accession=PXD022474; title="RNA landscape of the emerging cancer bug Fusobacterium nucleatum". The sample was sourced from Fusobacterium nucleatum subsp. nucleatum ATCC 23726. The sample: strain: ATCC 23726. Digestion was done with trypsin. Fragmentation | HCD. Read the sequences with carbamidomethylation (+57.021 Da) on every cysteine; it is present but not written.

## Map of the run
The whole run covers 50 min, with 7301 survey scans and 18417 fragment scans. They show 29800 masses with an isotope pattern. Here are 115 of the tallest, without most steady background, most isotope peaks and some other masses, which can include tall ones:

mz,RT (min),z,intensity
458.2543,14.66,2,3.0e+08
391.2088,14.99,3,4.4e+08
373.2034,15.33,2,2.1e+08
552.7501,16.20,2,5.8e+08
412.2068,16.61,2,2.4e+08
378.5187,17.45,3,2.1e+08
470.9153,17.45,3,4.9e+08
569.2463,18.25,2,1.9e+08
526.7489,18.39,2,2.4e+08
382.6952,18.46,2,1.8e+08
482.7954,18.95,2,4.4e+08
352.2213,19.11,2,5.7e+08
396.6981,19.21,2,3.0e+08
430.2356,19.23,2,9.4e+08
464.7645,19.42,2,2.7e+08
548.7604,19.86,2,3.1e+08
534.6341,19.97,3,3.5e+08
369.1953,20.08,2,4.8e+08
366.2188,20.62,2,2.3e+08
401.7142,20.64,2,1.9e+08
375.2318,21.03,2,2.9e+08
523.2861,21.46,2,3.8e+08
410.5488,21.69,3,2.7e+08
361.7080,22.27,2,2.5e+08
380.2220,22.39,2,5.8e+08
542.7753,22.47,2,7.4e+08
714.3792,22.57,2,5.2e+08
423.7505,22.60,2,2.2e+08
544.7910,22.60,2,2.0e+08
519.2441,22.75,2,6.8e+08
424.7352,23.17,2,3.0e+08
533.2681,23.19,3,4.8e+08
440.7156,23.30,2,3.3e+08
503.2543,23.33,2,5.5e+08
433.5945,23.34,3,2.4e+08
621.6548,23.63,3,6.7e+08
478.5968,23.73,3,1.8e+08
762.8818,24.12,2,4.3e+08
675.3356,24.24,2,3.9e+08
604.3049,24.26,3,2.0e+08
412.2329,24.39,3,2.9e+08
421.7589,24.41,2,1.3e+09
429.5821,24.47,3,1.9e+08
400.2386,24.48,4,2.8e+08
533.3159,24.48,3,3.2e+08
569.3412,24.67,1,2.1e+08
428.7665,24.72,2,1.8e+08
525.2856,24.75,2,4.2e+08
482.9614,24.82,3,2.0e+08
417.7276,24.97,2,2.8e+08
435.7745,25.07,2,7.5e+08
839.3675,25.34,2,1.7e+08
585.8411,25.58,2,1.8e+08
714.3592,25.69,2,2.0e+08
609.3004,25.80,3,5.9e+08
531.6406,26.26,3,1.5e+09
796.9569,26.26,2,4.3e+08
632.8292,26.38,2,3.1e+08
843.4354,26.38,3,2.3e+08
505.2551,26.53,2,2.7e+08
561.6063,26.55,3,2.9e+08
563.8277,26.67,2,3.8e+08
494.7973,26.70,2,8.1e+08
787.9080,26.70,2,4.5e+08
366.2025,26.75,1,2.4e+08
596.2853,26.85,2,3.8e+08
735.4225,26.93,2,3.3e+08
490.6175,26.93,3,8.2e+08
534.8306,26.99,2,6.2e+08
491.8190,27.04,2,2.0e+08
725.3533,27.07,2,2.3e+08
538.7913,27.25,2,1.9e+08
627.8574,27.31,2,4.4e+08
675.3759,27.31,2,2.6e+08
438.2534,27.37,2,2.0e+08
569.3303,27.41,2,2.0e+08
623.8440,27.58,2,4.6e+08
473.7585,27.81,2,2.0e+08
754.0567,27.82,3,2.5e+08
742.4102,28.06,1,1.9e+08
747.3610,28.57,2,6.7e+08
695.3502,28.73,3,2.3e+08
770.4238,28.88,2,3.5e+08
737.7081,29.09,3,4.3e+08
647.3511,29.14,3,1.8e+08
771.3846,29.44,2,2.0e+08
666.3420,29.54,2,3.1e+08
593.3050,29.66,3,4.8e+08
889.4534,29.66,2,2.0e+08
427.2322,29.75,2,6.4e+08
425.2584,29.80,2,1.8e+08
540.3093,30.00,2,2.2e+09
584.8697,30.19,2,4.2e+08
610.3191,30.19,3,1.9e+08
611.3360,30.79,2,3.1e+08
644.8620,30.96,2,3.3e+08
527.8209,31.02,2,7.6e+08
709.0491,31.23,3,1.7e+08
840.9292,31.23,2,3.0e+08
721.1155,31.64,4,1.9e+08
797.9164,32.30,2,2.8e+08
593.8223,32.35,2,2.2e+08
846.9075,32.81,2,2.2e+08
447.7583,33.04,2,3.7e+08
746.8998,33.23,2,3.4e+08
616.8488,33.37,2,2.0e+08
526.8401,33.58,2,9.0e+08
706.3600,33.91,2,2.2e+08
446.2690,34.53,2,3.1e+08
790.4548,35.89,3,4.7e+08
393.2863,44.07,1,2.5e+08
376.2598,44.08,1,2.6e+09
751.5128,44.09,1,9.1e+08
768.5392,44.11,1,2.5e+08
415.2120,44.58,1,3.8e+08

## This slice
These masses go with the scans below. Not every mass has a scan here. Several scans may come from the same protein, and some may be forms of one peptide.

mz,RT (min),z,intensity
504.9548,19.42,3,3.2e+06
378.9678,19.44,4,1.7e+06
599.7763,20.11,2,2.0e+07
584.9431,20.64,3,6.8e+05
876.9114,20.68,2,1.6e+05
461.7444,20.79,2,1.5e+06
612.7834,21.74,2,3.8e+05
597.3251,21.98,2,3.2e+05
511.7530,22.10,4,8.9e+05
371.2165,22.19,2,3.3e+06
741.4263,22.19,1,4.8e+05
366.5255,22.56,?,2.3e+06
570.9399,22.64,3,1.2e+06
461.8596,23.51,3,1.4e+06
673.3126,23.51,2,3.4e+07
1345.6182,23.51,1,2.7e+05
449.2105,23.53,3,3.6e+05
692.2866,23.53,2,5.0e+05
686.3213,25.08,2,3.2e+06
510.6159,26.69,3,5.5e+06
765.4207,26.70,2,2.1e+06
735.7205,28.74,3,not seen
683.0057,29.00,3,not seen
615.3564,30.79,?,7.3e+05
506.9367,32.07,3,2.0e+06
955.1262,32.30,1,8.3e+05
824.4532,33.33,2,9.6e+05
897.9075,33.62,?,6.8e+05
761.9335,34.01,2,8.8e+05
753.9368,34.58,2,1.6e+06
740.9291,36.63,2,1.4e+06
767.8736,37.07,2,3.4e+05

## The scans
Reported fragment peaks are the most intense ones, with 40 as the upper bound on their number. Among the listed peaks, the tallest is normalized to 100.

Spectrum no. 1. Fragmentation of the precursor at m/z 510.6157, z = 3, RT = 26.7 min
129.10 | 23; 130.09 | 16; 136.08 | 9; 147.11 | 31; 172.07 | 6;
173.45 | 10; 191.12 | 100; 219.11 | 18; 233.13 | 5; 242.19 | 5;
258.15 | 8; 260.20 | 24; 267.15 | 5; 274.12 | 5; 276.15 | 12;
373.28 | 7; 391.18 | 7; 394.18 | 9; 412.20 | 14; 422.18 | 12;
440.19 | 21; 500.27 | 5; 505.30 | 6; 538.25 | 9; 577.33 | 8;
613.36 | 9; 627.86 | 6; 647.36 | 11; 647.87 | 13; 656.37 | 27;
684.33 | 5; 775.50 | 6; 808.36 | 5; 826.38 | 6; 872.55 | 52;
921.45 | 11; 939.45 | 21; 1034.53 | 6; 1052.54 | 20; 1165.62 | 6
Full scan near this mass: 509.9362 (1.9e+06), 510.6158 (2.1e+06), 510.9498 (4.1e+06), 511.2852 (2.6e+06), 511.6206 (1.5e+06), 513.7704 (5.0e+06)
Annotated peaks: 147.11: y1 +K; 260.20: y2 +L; 373.28: y3 +L; 775.50: y7; 872.55: y8 +P; 505.30: y9 2+ +H; 577.33: y11 2+ +GS; 627.86: y12 2+ +T; 656.37: y13 2+ +G; 219.11: b2 +AF; 129.10: y1-H2O; 130.09: y1-NH3; 242.19: y2-H2O; 647.36: y13-H2O 2+; 191.12: a2; 500.27: PTTSL internal; 613.36: PTTSLL internal; 647.87: y13-H2O 2+ 13C
Potential peptides:
#1 AFGTGSHPTTSLLLK, probability 0.99
Source protein: Ribosomal protein L11 methyltransferase (prmA, Q8R6G7)

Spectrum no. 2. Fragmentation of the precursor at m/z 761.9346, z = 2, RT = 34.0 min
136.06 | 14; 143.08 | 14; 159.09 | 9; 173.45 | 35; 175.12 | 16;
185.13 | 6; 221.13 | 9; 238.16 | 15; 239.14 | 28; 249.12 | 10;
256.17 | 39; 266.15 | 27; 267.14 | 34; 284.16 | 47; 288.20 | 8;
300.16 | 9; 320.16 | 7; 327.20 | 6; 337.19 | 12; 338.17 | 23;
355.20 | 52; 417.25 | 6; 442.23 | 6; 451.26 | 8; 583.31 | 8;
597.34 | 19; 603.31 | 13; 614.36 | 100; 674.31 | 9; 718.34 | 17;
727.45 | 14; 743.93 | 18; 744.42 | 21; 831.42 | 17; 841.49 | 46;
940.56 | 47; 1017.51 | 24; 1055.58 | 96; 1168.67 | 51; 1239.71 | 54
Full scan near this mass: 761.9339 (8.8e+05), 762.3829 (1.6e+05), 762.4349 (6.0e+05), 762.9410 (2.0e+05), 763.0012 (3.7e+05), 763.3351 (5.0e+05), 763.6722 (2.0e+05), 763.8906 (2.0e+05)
Annotated peaks: nothing assigned
Potential peptides: not identified

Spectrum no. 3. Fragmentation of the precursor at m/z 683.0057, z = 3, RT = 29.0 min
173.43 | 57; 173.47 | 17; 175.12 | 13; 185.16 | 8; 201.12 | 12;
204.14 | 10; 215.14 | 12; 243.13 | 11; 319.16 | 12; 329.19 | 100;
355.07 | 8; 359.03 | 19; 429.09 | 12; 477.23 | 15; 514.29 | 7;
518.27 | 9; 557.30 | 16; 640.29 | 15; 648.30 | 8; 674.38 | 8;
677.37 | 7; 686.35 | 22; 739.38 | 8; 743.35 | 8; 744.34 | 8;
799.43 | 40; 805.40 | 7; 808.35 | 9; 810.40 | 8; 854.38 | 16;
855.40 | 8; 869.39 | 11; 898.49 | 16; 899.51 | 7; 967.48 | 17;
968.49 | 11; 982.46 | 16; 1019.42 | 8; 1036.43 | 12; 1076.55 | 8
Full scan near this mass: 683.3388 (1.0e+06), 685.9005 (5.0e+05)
Annotated peaks: 175.12: y1 +R; 329.19: y3 +PG; 557.30: y5 +LD; 686.35: y6 +E; 799.43: y7 +I; 898.49: y8 +V; 1036.43: b8
Potential peptides:
#1 EYEKQDNELVIELDPGR, probability 0.90
Source protein: Ribosomal protein L11 methyltransferase (prmA, Q8R6G7)

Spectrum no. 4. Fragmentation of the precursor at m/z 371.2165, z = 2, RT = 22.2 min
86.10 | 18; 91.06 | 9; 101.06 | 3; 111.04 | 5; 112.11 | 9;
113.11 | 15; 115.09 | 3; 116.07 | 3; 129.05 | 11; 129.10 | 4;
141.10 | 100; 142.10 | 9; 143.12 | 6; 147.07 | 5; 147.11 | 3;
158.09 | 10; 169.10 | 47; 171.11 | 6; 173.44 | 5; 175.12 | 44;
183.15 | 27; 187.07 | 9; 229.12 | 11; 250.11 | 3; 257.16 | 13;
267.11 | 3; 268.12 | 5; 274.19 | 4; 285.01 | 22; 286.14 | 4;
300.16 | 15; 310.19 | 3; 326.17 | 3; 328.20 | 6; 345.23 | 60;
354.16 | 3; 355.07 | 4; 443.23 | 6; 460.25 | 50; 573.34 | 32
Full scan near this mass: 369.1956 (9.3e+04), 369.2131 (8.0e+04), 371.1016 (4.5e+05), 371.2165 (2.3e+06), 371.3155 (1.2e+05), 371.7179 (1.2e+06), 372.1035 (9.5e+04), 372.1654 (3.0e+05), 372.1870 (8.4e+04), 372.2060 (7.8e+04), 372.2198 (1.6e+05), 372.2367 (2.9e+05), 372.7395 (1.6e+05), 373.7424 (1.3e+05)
Annotated peaks: 175.12: y1 +R; 274.19: y2 +V; 345.23: y3 +A; 460.25: y4 +D; 573.34: y5 +I; 169.10: b2 +[+26.0157]-AA; 158.09: y1-NH3; 257.16: y2-NH3; 328.20: y3-NH3; 443.23: y4-NH3; 141.10: a2; 143.12: AV-CO internal; 171.11: AV internal; 187.07: DA internal; 229.12: ID internal; 286.14: DAV internal; 300.16: AID internal; 86.10: immonium L/I
Potential peptides:
#1 [+26.0157]-AAIDAVR, probability 0.90
Source protein: Lactaldehyde reductase domain protein (dhaT, D5RDY5)

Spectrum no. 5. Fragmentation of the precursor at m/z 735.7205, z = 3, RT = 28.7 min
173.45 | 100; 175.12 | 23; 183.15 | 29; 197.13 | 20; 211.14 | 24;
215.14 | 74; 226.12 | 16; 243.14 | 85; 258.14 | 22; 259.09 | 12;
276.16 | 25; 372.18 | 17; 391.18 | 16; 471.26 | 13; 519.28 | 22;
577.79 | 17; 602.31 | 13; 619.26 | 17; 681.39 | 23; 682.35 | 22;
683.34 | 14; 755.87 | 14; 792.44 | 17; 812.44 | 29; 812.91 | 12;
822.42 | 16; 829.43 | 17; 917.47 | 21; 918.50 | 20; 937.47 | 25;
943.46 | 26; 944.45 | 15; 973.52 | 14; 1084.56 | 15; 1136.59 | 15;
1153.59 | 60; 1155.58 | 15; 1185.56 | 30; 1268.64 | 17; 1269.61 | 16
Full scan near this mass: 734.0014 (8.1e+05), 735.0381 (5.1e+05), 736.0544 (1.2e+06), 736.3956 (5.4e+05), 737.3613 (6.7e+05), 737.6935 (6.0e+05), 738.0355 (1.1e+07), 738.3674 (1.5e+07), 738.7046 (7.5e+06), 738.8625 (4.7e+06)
Annotated peaks: 276.16: y2 +EK; 391.18: y3 +D; 519.28: y4 +K; 682.35: y5 +Y; 829.43: y6 +F; 943.46: y7 +N; 1153.59: y9 +PL; 1268.64: y10 +D; 755.87: y12 2+ +NK; 917.47: y15 2+ +PIL; 243.14: b2 +IE; 372.18: b3 +E; 258.14: y2-H2O; 973.52: y16-NH3 2+; 215.14: a2; 183.15: PI-CO internal; 211.14: PI internal; 259.09: EE internal; 471.26: LNKD internal
Potential peptides:
#1 IEEPILNKDPLNFYKDEK, probability 0.99
Source protein: Ribosomal protein L11 methyltransferase (prmA, Q8R6G7)

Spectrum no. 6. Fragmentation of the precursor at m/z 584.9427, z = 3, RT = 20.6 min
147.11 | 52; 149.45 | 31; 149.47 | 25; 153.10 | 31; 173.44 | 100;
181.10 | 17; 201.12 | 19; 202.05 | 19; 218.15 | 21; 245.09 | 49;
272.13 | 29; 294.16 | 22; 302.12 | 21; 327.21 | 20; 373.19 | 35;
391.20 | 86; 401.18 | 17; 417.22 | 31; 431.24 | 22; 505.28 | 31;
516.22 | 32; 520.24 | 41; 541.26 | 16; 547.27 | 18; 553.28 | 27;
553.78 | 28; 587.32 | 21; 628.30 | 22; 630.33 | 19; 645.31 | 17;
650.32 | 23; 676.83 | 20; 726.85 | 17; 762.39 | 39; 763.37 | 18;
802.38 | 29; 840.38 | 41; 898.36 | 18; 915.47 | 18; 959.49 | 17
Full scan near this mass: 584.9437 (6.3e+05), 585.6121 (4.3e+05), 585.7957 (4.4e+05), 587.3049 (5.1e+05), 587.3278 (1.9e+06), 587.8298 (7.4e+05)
Annotated peaks: 147.11: y1 +K; 218.15: y2 +A; 547.27: y5 +EEA; 762.39: y7 +SK; 676.83: y12 2+; 245.09: b2 +[+42.0106]-AM; 302.12: b3 +G; 401.18: b4 +V; 516.22: b5 +D; 201.12: y2-NH3; 373.19: y7-NH3 2+; 272.13: GVD internal
Potential peptides:
#1 [+42.0106]-AMGVDITNM[+15.9949]SKEEAAK, probability 0.85
Source protein: Lactaldehyde reductase domain protein (dhaT, D5RDY5)

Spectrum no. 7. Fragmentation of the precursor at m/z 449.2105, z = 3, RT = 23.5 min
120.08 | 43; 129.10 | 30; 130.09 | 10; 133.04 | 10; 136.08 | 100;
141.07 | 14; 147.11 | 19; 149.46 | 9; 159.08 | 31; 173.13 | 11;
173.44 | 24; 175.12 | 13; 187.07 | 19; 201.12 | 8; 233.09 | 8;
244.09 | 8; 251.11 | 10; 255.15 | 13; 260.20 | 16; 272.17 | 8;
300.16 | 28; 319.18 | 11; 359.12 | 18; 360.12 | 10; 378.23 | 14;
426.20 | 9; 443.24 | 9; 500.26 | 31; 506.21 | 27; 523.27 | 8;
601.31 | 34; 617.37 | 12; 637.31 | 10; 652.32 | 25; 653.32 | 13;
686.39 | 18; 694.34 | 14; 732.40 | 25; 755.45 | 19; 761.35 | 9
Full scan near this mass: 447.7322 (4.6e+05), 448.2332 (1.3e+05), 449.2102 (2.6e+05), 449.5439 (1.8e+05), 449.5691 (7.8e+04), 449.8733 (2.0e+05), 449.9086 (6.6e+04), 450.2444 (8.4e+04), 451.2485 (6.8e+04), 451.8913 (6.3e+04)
Annotated peaks: 175.12: y1 +R; 272.17: y2 +P; 443.24: y4 +GN; 500.26: y5 +G; 601.31: y6 +T; 187.07: b2 +DA; 300.16: b3 +L; 255.15: y2-NH3; 159.08: a2; 133.04: immonium C(cam)
Potential peptides:
#1 DALADVCTGGNPR, probability 0.99
Source protein: Lactaldehyde reductase domain protein (dhaT, D5RDY5)

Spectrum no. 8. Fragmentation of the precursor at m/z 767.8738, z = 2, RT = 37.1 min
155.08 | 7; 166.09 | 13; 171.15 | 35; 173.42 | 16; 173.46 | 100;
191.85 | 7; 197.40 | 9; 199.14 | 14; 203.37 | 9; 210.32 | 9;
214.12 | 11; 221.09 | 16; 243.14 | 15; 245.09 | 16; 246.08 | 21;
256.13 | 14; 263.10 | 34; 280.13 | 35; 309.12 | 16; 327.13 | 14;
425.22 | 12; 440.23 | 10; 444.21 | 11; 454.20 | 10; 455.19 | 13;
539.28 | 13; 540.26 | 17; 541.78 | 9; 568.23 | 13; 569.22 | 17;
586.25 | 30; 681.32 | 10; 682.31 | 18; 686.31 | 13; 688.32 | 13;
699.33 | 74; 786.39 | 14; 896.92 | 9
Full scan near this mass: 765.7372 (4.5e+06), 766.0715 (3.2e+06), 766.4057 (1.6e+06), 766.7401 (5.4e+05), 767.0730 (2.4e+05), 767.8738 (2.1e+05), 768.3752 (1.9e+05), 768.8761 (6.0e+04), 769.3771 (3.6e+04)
Annotated peaks: nothing assigned
Potential peptides: unassigned

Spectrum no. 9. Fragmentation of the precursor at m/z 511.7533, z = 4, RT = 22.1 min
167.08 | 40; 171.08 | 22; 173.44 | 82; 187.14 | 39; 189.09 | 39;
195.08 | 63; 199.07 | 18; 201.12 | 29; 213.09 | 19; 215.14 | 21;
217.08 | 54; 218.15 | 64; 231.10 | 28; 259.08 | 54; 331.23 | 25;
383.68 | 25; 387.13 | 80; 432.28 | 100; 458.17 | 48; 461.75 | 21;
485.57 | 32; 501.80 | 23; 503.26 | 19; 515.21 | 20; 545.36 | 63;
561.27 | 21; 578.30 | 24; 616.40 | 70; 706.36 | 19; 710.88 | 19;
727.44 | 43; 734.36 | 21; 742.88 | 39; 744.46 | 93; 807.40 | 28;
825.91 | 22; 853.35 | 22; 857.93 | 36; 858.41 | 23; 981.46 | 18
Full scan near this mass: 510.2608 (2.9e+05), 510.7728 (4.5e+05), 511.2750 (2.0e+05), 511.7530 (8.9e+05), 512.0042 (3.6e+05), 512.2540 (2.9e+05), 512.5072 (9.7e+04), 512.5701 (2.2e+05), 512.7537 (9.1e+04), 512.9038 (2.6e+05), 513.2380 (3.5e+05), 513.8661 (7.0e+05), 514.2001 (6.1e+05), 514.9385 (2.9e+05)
Annotated peaks: 981.46: y8; 742.88: y12 2+; 807.40: y13 2+ +E; 857.93: y14 2+ +T; 215.14: b2 +IT; 710.88: y12-CH4SO 2+; 734.36: y12-NH3 2+; 187.14: a2
Potential peptides:
#1 ITDTEFDKIKNEM[+15.9949]STQK, probability 0.90
Source protein: Efflux ABC transporter, permease protein (HMPREF0397_0848, D5RCB3)

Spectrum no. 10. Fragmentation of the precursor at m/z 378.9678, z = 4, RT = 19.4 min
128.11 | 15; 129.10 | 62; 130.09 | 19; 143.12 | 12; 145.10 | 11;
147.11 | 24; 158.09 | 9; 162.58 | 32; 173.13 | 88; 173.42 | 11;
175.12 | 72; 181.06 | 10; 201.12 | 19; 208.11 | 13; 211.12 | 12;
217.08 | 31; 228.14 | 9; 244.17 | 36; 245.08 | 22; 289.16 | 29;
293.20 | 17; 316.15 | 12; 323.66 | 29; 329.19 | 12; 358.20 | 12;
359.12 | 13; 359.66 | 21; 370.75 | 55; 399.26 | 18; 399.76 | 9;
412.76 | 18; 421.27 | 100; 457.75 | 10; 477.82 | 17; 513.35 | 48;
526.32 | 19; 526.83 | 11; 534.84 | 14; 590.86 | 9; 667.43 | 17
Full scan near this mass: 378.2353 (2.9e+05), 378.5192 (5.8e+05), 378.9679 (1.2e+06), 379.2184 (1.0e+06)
Annotated peaks: 175.12: y1 +R; 513.35: y4 +PIK; 370.75: y6 2+ +AR; 421.27: y7 2+ +T; 477.82: y8 2+ +I; 534.84: y9 2+ +N; 201.12: b2 +TV; 316.15: b3 +D; 158.09: y1-NH3; 412.76: y7-NH3 2+; 526.32: y9-NH3 2+; 173.13: a2; 217.08: DE-CO internal; 245.08: DE internal; 329.19: TAR internal; 359.12: DEN internal
Potential peptides:
#1 TVDENITARPIKR, probability 0.99
Source protein: Efflux ABC transporter, permease protein (HMPREF0397_0848, D5RCB3)

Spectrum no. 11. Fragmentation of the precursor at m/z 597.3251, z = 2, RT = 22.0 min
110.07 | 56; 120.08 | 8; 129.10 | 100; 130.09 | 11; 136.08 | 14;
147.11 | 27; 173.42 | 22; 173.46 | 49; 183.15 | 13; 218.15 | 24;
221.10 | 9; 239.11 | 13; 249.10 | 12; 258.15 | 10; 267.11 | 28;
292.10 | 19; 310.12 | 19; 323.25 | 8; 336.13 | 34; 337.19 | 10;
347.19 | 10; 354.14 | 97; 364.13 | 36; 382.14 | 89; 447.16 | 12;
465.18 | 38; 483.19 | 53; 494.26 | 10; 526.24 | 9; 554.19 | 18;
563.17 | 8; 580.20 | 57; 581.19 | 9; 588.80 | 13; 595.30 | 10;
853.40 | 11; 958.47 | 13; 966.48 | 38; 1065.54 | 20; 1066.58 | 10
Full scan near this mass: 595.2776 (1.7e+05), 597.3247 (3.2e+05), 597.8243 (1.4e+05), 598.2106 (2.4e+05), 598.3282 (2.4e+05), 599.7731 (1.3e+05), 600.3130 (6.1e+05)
Annotated peaks: 147.11: y1 +K; 347.19: y3 +AE; 494.26: y4 +F; 595.30: y5 +T; 853.40: y7 +EE; 966.48: y8 +L; 1065.54: y9 +V; 129.10: y1-H2O; 130.09: y1-NH3; 258.15: y2-H2O; 323.25: b3-H2O; 588.80: precursor-NH3 2+; 120.08: immonium F
Potential peptides:
#1 KVLEETFAEK, probability 0.99
Source protein: Ribosomal protein L11 methyltransferase (prmA, Q8R6G7)

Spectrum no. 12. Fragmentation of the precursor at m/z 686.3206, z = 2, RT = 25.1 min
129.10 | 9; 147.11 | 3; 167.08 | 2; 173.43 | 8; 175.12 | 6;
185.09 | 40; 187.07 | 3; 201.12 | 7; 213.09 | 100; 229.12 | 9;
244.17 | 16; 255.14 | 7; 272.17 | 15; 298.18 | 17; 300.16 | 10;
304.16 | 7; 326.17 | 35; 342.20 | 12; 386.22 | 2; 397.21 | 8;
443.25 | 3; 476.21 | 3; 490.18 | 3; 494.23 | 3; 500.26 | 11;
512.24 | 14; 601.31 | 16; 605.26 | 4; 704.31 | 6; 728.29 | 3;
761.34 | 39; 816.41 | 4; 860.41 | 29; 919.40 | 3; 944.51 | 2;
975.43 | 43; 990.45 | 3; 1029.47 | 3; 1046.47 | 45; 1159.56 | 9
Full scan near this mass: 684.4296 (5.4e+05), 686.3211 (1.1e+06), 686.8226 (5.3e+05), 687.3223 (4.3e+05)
Relative to scan 7, the neutral mass is about 26.02 Da heavier. Recurring here: scan 7's y1, y2, y5 and y6. Moved by the same mass: that scan's b2 to 213.09, b3 to 326.17.
Annotated peaks: 175.12: y1 +R; 272.17: y2 +P; 386.22: y3 +N; 500.26: y5 +GG; 601.31: y6 +T; 761.34: y7 +C; 860.41: y8 +V; 975.43: y9 +D; 1046.47: y10 +A; 1159.56: y11 +L; 213.09: b2 +[+26.0157]-DA; 326.17: b3 +L; 397.21: b4 +A; 512.24: b5 +D; 255.14: y2-NH3; 494.23: b5-H2O; 185.09: a2; 298.18: a3; 187.07: AD internal; 300.16: LAD internal
Potential peptides:
#1 [+26.0157]-DALADVCTGGNPR, probability 0.80
Source protein: Lactaldehyde reductase domain protein (dhaT, D5RDY5), if the peptide is right

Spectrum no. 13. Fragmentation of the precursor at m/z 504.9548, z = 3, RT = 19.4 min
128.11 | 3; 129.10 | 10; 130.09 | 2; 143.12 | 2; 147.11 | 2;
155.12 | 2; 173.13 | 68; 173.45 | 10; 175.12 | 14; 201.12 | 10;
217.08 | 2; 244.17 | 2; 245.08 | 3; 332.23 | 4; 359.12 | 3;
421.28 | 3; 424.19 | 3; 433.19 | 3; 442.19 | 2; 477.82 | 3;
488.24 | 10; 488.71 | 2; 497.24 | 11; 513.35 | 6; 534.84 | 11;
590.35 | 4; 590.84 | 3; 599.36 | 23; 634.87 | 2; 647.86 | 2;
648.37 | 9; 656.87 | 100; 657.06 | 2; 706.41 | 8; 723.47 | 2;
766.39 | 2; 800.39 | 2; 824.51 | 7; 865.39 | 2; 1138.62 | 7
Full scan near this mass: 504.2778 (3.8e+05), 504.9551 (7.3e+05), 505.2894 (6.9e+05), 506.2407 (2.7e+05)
The same neutral mass as scan 10, in a different charge state and at about the same time. The peaks in common include scan 10's b2, y1, y4, y7 2+, y8 2+ and y9 2+.
Annotated peaks: 175.12: y1 +R; 513.35: y4 +PIK; 421.28: y7 2+ +TAR; 477.82: y8 2+ +I; 534.84: y9 2+ +N; 599.36: y10 2+ +E; 656.87: y11 2+ +D; 706.41: y12 2+ +V; 201.12: b2 +TV; 824.51: y7-NH3; 590.35: y10-H2O 2+; 590.84: y10-NH3 2+; 173.13: a2; 217.08: DE-CO internal; 245.08: DE internal; 359.12: DEN internal
Potential peptides:
#1 TVDENITARPIKR, probability 0.99
Source protein: Efflux ABC transporter, permease protein (HMPREF0397_0848, D5RCB3)

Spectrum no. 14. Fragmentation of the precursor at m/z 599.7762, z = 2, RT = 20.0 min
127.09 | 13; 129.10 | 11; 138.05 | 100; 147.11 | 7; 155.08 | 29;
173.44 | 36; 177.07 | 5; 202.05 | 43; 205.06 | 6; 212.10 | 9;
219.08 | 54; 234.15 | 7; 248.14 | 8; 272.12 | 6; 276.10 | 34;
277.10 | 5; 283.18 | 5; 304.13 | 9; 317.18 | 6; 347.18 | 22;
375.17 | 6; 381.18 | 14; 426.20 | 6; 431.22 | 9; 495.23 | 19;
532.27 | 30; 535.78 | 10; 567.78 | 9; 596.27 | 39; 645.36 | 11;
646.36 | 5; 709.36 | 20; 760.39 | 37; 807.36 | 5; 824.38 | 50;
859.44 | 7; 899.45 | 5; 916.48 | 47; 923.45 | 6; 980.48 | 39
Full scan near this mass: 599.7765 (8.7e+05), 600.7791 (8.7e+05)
Annotated peaks: 147.11: y1 +K; 234.15: y2 +S; 381.18: y3 +M[+15.9949]; 495.23: y4 +N; 596.27: y5 +T; 709.36: y6 +I; 824.38: y7 +D; 923.45: y8 +V; 980.48: y9 +G; 219.08: b2 +AM[+15.9949]; 276.10: b3 +G; 375.17: b4 +V; 129.10: y1-H2O; 317.18: y3-CH4SO; 431.22: y4-CH4SO; 532.27: y5-CH4SO; 645.36: y6-CH4SO; 760.39: y7-CH4SO; 807.36: y7-NH3; 916.48: y9-CH4SO; 155.08: b2-CH4SO; 212.10: b3-CH4SO; 426.20: b5-CH4SO; 347.18: a4; 567.78: precursor-CH4SO 2+; 272.12: GVD internal; 304.13: M[+15.9949]GV internal
Potential peptides:
#1 AM[+15.9949]GVDITNM[+15.9949]SK, probability 0.99
Source protein: Lactaldehyde reductase domain protein (dhaT, D5RDY5)

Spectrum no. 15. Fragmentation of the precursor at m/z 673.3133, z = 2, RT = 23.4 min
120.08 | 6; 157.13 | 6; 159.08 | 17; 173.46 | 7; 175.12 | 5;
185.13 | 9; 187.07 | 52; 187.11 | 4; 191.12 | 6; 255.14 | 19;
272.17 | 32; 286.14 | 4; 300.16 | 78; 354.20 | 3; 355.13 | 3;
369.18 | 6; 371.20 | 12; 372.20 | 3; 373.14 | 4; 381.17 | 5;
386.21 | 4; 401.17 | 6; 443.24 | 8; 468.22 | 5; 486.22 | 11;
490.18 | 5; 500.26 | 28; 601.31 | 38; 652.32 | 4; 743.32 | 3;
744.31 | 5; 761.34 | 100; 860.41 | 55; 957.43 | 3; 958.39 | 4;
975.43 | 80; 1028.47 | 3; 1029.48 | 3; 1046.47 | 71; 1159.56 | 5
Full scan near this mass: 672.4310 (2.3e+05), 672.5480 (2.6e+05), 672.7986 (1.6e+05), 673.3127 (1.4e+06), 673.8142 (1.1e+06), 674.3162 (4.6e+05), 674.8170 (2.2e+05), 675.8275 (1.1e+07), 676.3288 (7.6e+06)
The same neutral mass as scan 7, in a different charge state and at about the same time. Shared peaks include scan 7's b2, b3, y1, y2, y4, y5 and y6.
Annotated peaks: 175.12: y1 +R; 272.17: y2 +P; 386.21: y3 +N; 443.24: y4 +G; 500.26: y5 +G; 601.31: y6 +T; 761.34: y7 +C; 381.17: y7 2+; 860.41: y8 +V; 975.43: y9 +D; 1046.47: y10 +A; 1159.56: y11 +L; 187.07: b2 +DA; 300.16: b3 +L; 486.22: b5 +AD; 255.14: y2-NH3; 369.18: y3-NH3; 743.32: y7-H2O; 744.31: y7-NH3; 957.43: y9-H2O; 1028.47: y10-H2O; 468.22: b5-H2O; 159.08: a2; 157.13: AL-CO internal; 185.13: AL internal; 286.14: ADV internal; 1029.48: y10-H2O 13C
Potential peptides:
#1 DALADVCTGGNPR, probability 0.99
Source protein: Lactaldehyde reductase domain protein (dhaT, D5RDY5)

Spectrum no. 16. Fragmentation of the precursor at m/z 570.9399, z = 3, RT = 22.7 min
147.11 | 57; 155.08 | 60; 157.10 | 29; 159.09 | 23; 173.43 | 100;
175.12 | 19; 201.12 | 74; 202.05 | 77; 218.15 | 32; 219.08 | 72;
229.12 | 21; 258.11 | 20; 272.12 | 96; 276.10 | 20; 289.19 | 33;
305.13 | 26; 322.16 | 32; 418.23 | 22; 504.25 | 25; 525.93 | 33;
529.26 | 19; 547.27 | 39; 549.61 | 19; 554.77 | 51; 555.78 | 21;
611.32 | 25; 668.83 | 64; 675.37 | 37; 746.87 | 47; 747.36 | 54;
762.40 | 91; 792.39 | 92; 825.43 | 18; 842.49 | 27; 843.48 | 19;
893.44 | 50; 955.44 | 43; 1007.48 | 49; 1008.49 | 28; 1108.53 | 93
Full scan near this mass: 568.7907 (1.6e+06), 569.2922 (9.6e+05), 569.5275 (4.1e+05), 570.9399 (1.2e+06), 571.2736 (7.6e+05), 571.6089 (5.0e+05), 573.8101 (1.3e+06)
Compared with scan 6, this peptide measures about 42.01 Da lighter. Recurring here: that scan's y1, y2, y5 and y7.
Annotated peaks: 147.11: y1 +K; 218.15: y2 +A; 289.19: y3 +A; 418.23: y4 +E; 547.27: y5 +E; 675.37: y6 +K; 762.40: y7 +S; 893.44: y8 +M; 1007.48: y9 +N; 504.25: y9 2+; 1108.53: y10 +T; 554.77: y10 2+; 611.32: y11 2+ +I; 668.83: y12 2+ +D; 746.87: y14 2+ +GV; 219.08: b2 +AM[+15.9949]; 276.10: b3 +G; 201.12: y2-NH3; 529.26: y5-H2O; 155.08: b2-CH4SO; 157.10: GV internal; 229.12: DI internal; 272.12: GVD internal
Potential peptides:
#1 AM[+15.9949]GVDITNMSKEEAAK, probability 0.99
Source protein: Lactaldehyde reductase domain protein (dhaT, D5RDY5)

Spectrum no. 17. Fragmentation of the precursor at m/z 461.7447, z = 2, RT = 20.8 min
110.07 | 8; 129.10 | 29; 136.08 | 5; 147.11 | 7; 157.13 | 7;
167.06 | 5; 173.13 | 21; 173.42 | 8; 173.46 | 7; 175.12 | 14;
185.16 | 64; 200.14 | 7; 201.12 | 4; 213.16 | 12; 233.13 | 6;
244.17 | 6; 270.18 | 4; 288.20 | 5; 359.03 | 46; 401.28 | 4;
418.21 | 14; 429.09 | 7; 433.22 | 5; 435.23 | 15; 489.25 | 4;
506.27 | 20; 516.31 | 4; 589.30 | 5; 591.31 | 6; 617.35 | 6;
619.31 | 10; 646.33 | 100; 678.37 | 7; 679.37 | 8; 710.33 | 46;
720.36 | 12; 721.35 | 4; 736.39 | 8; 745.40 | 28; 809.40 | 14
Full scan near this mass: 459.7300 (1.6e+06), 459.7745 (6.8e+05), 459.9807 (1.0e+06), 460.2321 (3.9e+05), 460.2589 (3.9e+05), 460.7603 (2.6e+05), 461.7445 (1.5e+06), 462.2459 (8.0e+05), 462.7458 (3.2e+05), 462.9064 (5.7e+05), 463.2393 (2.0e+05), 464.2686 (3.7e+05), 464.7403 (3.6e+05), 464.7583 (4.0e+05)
Annotated peaks: 175.12: y1 +R; 435.23: y3 +PY; 506.27: y4 +A; 710.33: y6 +GM[+15.9949]; 809.40: y7 +V; 213.16: b2 +IV; 270.18: b3 +G; 418.21: y3-NH3; 489.25: y4-NH3; 646.33: y6-CH4SO; 745.40: y7-CH4SO; 185.16: a2; 136.08: immonium Y
Potential peptides:
#1 IVGM[+15.9949]APYR, probability 0.99
Source protein: Efflux ABC transporter, permease protein (HMPREF0397_0848, D5RCB3)

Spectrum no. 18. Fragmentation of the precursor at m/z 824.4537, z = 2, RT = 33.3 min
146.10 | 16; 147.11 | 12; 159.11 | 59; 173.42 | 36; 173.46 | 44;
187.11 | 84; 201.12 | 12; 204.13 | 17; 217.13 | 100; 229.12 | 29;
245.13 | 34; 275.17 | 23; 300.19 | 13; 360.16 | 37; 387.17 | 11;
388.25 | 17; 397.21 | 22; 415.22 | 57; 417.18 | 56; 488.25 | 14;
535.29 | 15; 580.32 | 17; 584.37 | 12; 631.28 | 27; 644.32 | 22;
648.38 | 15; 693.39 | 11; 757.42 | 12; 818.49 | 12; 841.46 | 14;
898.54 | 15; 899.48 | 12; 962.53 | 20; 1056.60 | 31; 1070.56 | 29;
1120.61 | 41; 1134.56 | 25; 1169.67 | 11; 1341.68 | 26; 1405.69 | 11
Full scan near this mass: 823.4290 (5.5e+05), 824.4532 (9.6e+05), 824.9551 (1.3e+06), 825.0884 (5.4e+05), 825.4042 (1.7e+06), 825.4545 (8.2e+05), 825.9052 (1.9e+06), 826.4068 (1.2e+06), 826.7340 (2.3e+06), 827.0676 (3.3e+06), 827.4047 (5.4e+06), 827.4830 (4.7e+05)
Annotated peaks: 147.11: y1 +K; 204.13: y2 +G; 275.17: y3 +A; 388.25: y4 +I; 535.29: y5 +M[+15.9949]; 648.38: y6 +L; 818.49: y8 +GI; 962.53: y10 +GS; 1120.61: y12 +GT; 187.11: b2 +SV; 300.19: b3 +I; 415.22: b4 +D; 898.54: y10-CH4SO; 397.21: b4-H2O; 159.11: a2
Potential peptides:
#1 SVIDIGTGSGILM[+15.9949]IAGK, probability 0.99
Source protein: Ribosomal protein L11 methyltransferase (prmA, Q8R6G7)

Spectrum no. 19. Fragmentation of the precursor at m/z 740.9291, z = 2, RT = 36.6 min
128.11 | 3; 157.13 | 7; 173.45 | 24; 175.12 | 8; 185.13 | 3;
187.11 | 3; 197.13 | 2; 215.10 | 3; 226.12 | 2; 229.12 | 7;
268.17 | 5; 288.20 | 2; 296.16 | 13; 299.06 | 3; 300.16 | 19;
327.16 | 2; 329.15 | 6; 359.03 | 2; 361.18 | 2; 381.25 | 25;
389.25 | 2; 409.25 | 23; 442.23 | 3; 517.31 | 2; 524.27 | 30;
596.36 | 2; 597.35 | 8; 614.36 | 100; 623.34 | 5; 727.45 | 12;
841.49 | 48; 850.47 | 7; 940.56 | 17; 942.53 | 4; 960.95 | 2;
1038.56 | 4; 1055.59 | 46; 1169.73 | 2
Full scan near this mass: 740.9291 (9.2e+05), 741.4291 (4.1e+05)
Annotated peaks: 175.12: y1 +R; 288.20: y2 +L; 389.25: y3 +T; 517.31: y4 +Q; 614.36: y5 +P; 727.45: y6 +I; 841.49: y7 +N; 940.56: y8 +V; 1055.59: y9 +D; 596.36: y5-H2O; 597.35: y5-NH3; 1038.56: y9-NH3; 296.16: b3-NH3; 409.25: b4-NH3; 524.27: b5-NH3; 623.34: b6-NH3; 850.47: b8-NH3; 157.13: LA-CO internal; 185.13: LA internal; 187.11: DV-CO internal; 215.10: DV internal; 226.12: PQ internal; 229.12: ID internal; 300.16: AID internal; 329.15: DVN internal; 442.23: IDVN internal
Potential peptides:
#1 QLAIDVNIPQTLR, probability 0.99
Source protein: Lactaldehyde reductase domain protein (dhaT, D5RDY5)

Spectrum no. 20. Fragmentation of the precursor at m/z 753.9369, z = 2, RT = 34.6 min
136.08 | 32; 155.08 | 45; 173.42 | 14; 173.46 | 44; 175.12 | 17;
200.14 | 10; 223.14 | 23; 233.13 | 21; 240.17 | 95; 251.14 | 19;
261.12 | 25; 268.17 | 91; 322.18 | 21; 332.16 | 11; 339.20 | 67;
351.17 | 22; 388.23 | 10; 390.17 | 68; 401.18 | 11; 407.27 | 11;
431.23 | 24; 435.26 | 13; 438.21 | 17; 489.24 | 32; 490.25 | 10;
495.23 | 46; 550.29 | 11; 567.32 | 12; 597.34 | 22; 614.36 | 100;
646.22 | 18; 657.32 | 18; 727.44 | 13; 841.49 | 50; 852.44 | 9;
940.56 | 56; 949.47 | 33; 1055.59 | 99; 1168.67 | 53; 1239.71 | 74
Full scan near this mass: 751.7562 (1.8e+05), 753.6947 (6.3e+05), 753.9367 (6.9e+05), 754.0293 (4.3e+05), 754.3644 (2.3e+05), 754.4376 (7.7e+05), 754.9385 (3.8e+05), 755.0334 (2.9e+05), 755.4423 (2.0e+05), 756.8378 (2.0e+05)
Against scan 19, this peptide measures about 26.02 Da heavier. Recurring here: that scan's y1, y5, y6, y7, y8 and y9.
Annotated peaks: 175.12: y1 +R; 614.36: y5; 727.44: y6 +I; 841.49: y7 +N; 940.56: y8 +V; 1055.59: y9 +D; 1168.67: y10 +I; 1239.71: y11 +A; 155.08: b1 +[+26.0157]-Q; 268.17: b2 +L; 339.20: b3 +A; 567.32: b5 +ID; 597.34: y5-NH3; 251.14: b2-NH3; 322.18: b3-NH3; 435.26: b4-NH3; 550.29: b5-NH3; 240.17: a2
Potential peptides:
#1 [+26.0157]-QLAIDVNIPQTLR, probability 0.70
Source protein: Lactaldehyde reductase domain protein (dhaT, D5RDY5), if the peptide is right

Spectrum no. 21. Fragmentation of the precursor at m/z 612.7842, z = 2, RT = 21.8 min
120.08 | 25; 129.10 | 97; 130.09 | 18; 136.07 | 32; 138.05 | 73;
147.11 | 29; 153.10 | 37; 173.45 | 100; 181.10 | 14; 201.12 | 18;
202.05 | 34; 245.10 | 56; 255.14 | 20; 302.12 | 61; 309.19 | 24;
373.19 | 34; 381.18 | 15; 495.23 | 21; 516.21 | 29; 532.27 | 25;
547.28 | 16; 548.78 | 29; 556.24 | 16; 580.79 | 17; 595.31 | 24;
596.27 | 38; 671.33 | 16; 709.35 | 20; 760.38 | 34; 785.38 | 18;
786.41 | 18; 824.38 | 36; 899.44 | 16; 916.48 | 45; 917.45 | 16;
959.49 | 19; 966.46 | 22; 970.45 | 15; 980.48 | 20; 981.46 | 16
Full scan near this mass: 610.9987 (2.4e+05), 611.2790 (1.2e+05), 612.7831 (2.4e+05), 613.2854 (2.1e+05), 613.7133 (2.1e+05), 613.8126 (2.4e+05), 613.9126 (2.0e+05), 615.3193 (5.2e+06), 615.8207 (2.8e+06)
Against scan 14, this peptide measures about 26.02 Da heavier. Shared peaks include scan 14's y1, y3, y5, y6, y7 and y9. Shifted by that mass: scan 14's b2 to 245.10, b3 to 302.12.
Annotated peaks: 147.11: y1 +K; 381.18: y3 +M[+15.9949]S; 596.27: y5 +TN; 709.35: y6 +I; 824.38: y7 +D; 980.48: y9 +GV; 245.10: b2 +[+42.0106]-AM; 302.12: b3 +G; 516.21: b5 +VD; 129.10: y1-H2O; 130.09: y1-NH3; 532.27: y5-CH4SO; 760.38: y7-CH4SO; 916.48: y9-CH4SO
Potential peptides:
#1 [+42.0106]-AMGVDITNM[+15.9949]SK, probability 0.90
Source protein: Lactaldehyde reductase domain protein (dhaT, D5RDY5)

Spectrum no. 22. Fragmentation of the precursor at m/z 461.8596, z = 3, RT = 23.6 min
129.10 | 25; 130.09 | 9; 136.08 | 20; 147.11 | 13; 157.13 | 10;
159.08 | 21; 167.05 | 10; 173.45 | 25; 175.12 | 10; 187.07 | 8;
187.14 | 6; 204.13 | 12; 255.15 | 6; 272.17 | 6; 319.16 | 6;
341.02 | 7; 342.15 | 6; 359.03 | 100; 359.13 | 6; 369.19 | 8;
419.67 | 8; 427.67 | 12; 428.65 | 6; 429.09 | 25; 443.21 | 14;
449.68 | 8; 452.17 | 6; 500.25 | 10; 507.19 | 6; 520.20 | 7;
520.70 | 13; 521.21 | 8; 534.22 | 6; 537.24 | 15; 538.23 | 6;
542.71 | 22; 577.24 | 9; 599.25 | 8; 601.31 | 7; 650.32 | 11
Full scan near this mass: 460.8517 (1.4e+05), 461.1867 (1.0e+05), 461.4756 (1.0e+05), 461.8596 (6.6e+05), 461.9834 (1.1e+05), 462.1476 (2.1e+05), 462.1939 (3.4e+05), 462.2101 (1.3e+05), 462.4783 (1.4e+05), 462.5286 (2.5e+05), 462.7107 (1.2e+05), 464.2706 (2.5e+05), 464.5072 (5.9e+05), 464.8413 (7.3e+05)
Compared with scan 15, the neutral mass is about 37.94 Da heavier. Shared peaks include that scan's b2, y1, y2, y5 and y6.
Annotated peaks: 175.12: y1 +R; 272.17: y2 +P; 500.25: y5 +GGN; 601.31: y6 +T; 507.19: y9 2+ +D[+37.9469]VC; 542.71: y10 2+ +A; 599.25: y11 2+ +L; 187.07: b2 +DA; 255.15: y2-NH3; 369.19: y3-NH3; 159.08: a2
Potential peptides:
#1 DALADVCTGGNPR, carrying a calcium ion in place of two protons (+37.947 Da) at an undetermined site, probability 0.90
Source protein: Lactaldehyde reductase domain protein (dhaT, D5RDY5)

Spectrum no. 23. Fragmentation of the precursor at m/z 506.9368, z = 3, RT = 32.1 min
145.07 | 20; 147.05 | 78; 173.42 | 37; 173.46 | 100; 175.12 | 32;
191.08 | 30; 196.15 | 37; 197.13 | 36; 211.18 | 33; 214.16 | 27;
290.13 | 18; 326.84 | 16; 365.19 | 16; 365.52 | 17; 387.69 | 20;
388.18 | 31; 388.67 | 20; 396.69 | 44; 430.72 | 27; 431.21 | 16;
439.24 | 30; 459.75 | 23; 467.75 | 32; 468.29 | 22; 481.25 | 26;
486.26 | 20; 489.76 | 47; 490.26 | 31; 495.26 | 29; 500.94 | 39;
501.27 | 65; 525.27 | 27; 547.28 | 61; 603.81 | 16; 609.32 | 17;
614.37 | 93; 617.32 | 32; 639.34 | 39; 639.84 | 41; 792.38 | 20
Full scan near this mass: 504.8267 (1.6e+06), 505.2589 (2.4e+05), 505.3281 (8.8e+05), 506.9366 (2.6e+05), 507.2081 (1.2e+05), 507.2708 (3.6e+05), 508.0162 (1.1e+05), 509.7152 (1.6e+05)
Annotated peaks: 175.12: y1 +R; 614.37: y5; 603.81: y10 2+; 639.34: y11 2+ +A; 214.16: a2; 500.94: precursor-H2O 3+; 501.27: precursor-NH3 3+; 639.84: y11 2+ 13C
Potential peptides:
#1 QLAIDVNIPQTLR plus a calcium ion in place of two protons (+37.947 Da), site not determined, probability 0.25
Source protein: Lactaldehyde reductase domain protein (dhaT, D5RDY5), if the peptide is right

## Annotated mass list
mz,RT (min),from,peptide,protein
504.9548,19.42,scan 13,TVDENITARPIKR,"Efflux ABC transporter, permease protein (D5RCB3)"
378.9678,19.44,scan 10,TVDENITARPIKR,"Efflux ABC transporter, permease protein (D5RCB3)"
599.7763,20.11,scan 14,AM[+15.9949]GVDITNM[+15.9949]SK,dhaT
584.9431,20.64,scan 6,[+42.0106]-AMGVDITNM[+15.9949]SKEEAAK,dhaT
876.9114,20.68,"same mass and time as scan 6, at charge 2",[+42.0106]-AMGVDITNM[+15.9949]SKEEAAK,dhaT
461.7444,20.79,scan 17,IVGM[+15.9949]APYR,"Efflux ABC transporter, permease protein (D5RCB3)"
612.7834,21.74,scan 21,[+42.0106]-AMGVDITNM[+15.9949]SK,dhaT
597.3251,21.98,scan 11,KVLEETFAEK,prmA
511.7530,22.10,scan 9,ITDTEFDKIKNEM[+15.9949]STQK,"Efflux ABC transporter, permease protein (D5RCB3)"
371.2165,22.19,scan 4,[+26.0157]-AAIDAVR,dhaT
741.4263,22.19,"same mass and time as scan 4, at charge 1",[+26.0157]-AAIDAVR,dhaT
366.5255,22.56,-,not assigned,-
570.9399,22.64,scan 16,AM[+15.9949]GVDITNMSKEEAAK,dhaT
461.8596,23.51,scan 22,DALADVCTGGNPR with a calcium ion in place of two protons (+37.947 Da); the site is not settled,dhaT
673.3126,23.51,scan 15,DALADVCTGGNPR,dhaT
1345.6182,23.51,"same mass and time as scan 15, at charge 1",DALADVCTGGNPR,dhaT
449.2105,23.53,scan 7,DALADVCTGGNPR,dhaT
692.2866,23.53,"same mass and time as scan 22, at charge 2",DALADVCTGGNPR with a calcium ion in place of two protons (+37.947 Da) (unlocalised),dhaT
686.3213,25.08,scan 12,[+26.0157]-DALADVCTGGNPR (uncertain),"dhaT, if the peptide is right"
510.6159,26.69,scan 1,AFGTGSHPTTSLLLK,prmA
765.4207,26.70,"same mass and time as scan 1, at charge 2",AFGTGSHPTTSLLLK,prmA
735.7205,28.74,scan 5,IEEPILNKDPLNFYKDEK,prmA
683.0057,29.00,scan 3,EYEKQDNELVIELDPGR,prmA
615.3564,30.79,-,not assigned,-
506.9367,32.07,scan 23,QLAIDVNIPQTLR + a calcium ion in place of two protons (+37.947 Da) (site open) (only a guess),"dhaT, if the peptide is right"
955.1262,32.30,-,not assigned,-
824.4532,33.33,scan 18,SVIDIGTGSGILM[+15.9949]IAGK,prmA
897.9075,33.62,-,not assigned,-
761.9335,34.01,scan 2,not assigned,-
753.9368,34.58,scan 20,[+26.0157]-QLAIDVNIPQTLR (uncertain),"dhaT, if the peptide is right"
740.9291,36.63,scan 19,QLAIDVNIPQTLR,dhaT
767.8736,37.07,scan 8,not assigned,-

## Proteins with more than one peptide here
- Scans 1, 3, 5, 11 and 18: 5 peptides of Ribosomal protein L11 methyltransferase (prmA, Q8R6G7). These scans cover residues 38-55, 79-88, 134-165 and 176-192 of its 312 residues.
- Scans 4, 6, 7, 14, 15, 16, 19, 21 and 22: 5 peptides of Lactaldehyde reductase domain protein (dhaT, D5RDY5). These scans cover residues 70-105 and 120-132 of its 147 residues. Scans 12, 20 and 23 may belong here too.
- Scans 9, 10, 13 and 17: 3 peptides of Efflux ABC transporter, permease protein (HMPREF0397_0848, D5RCB3). These scans cover residues 71-95 and 249-261 of its 400 residues.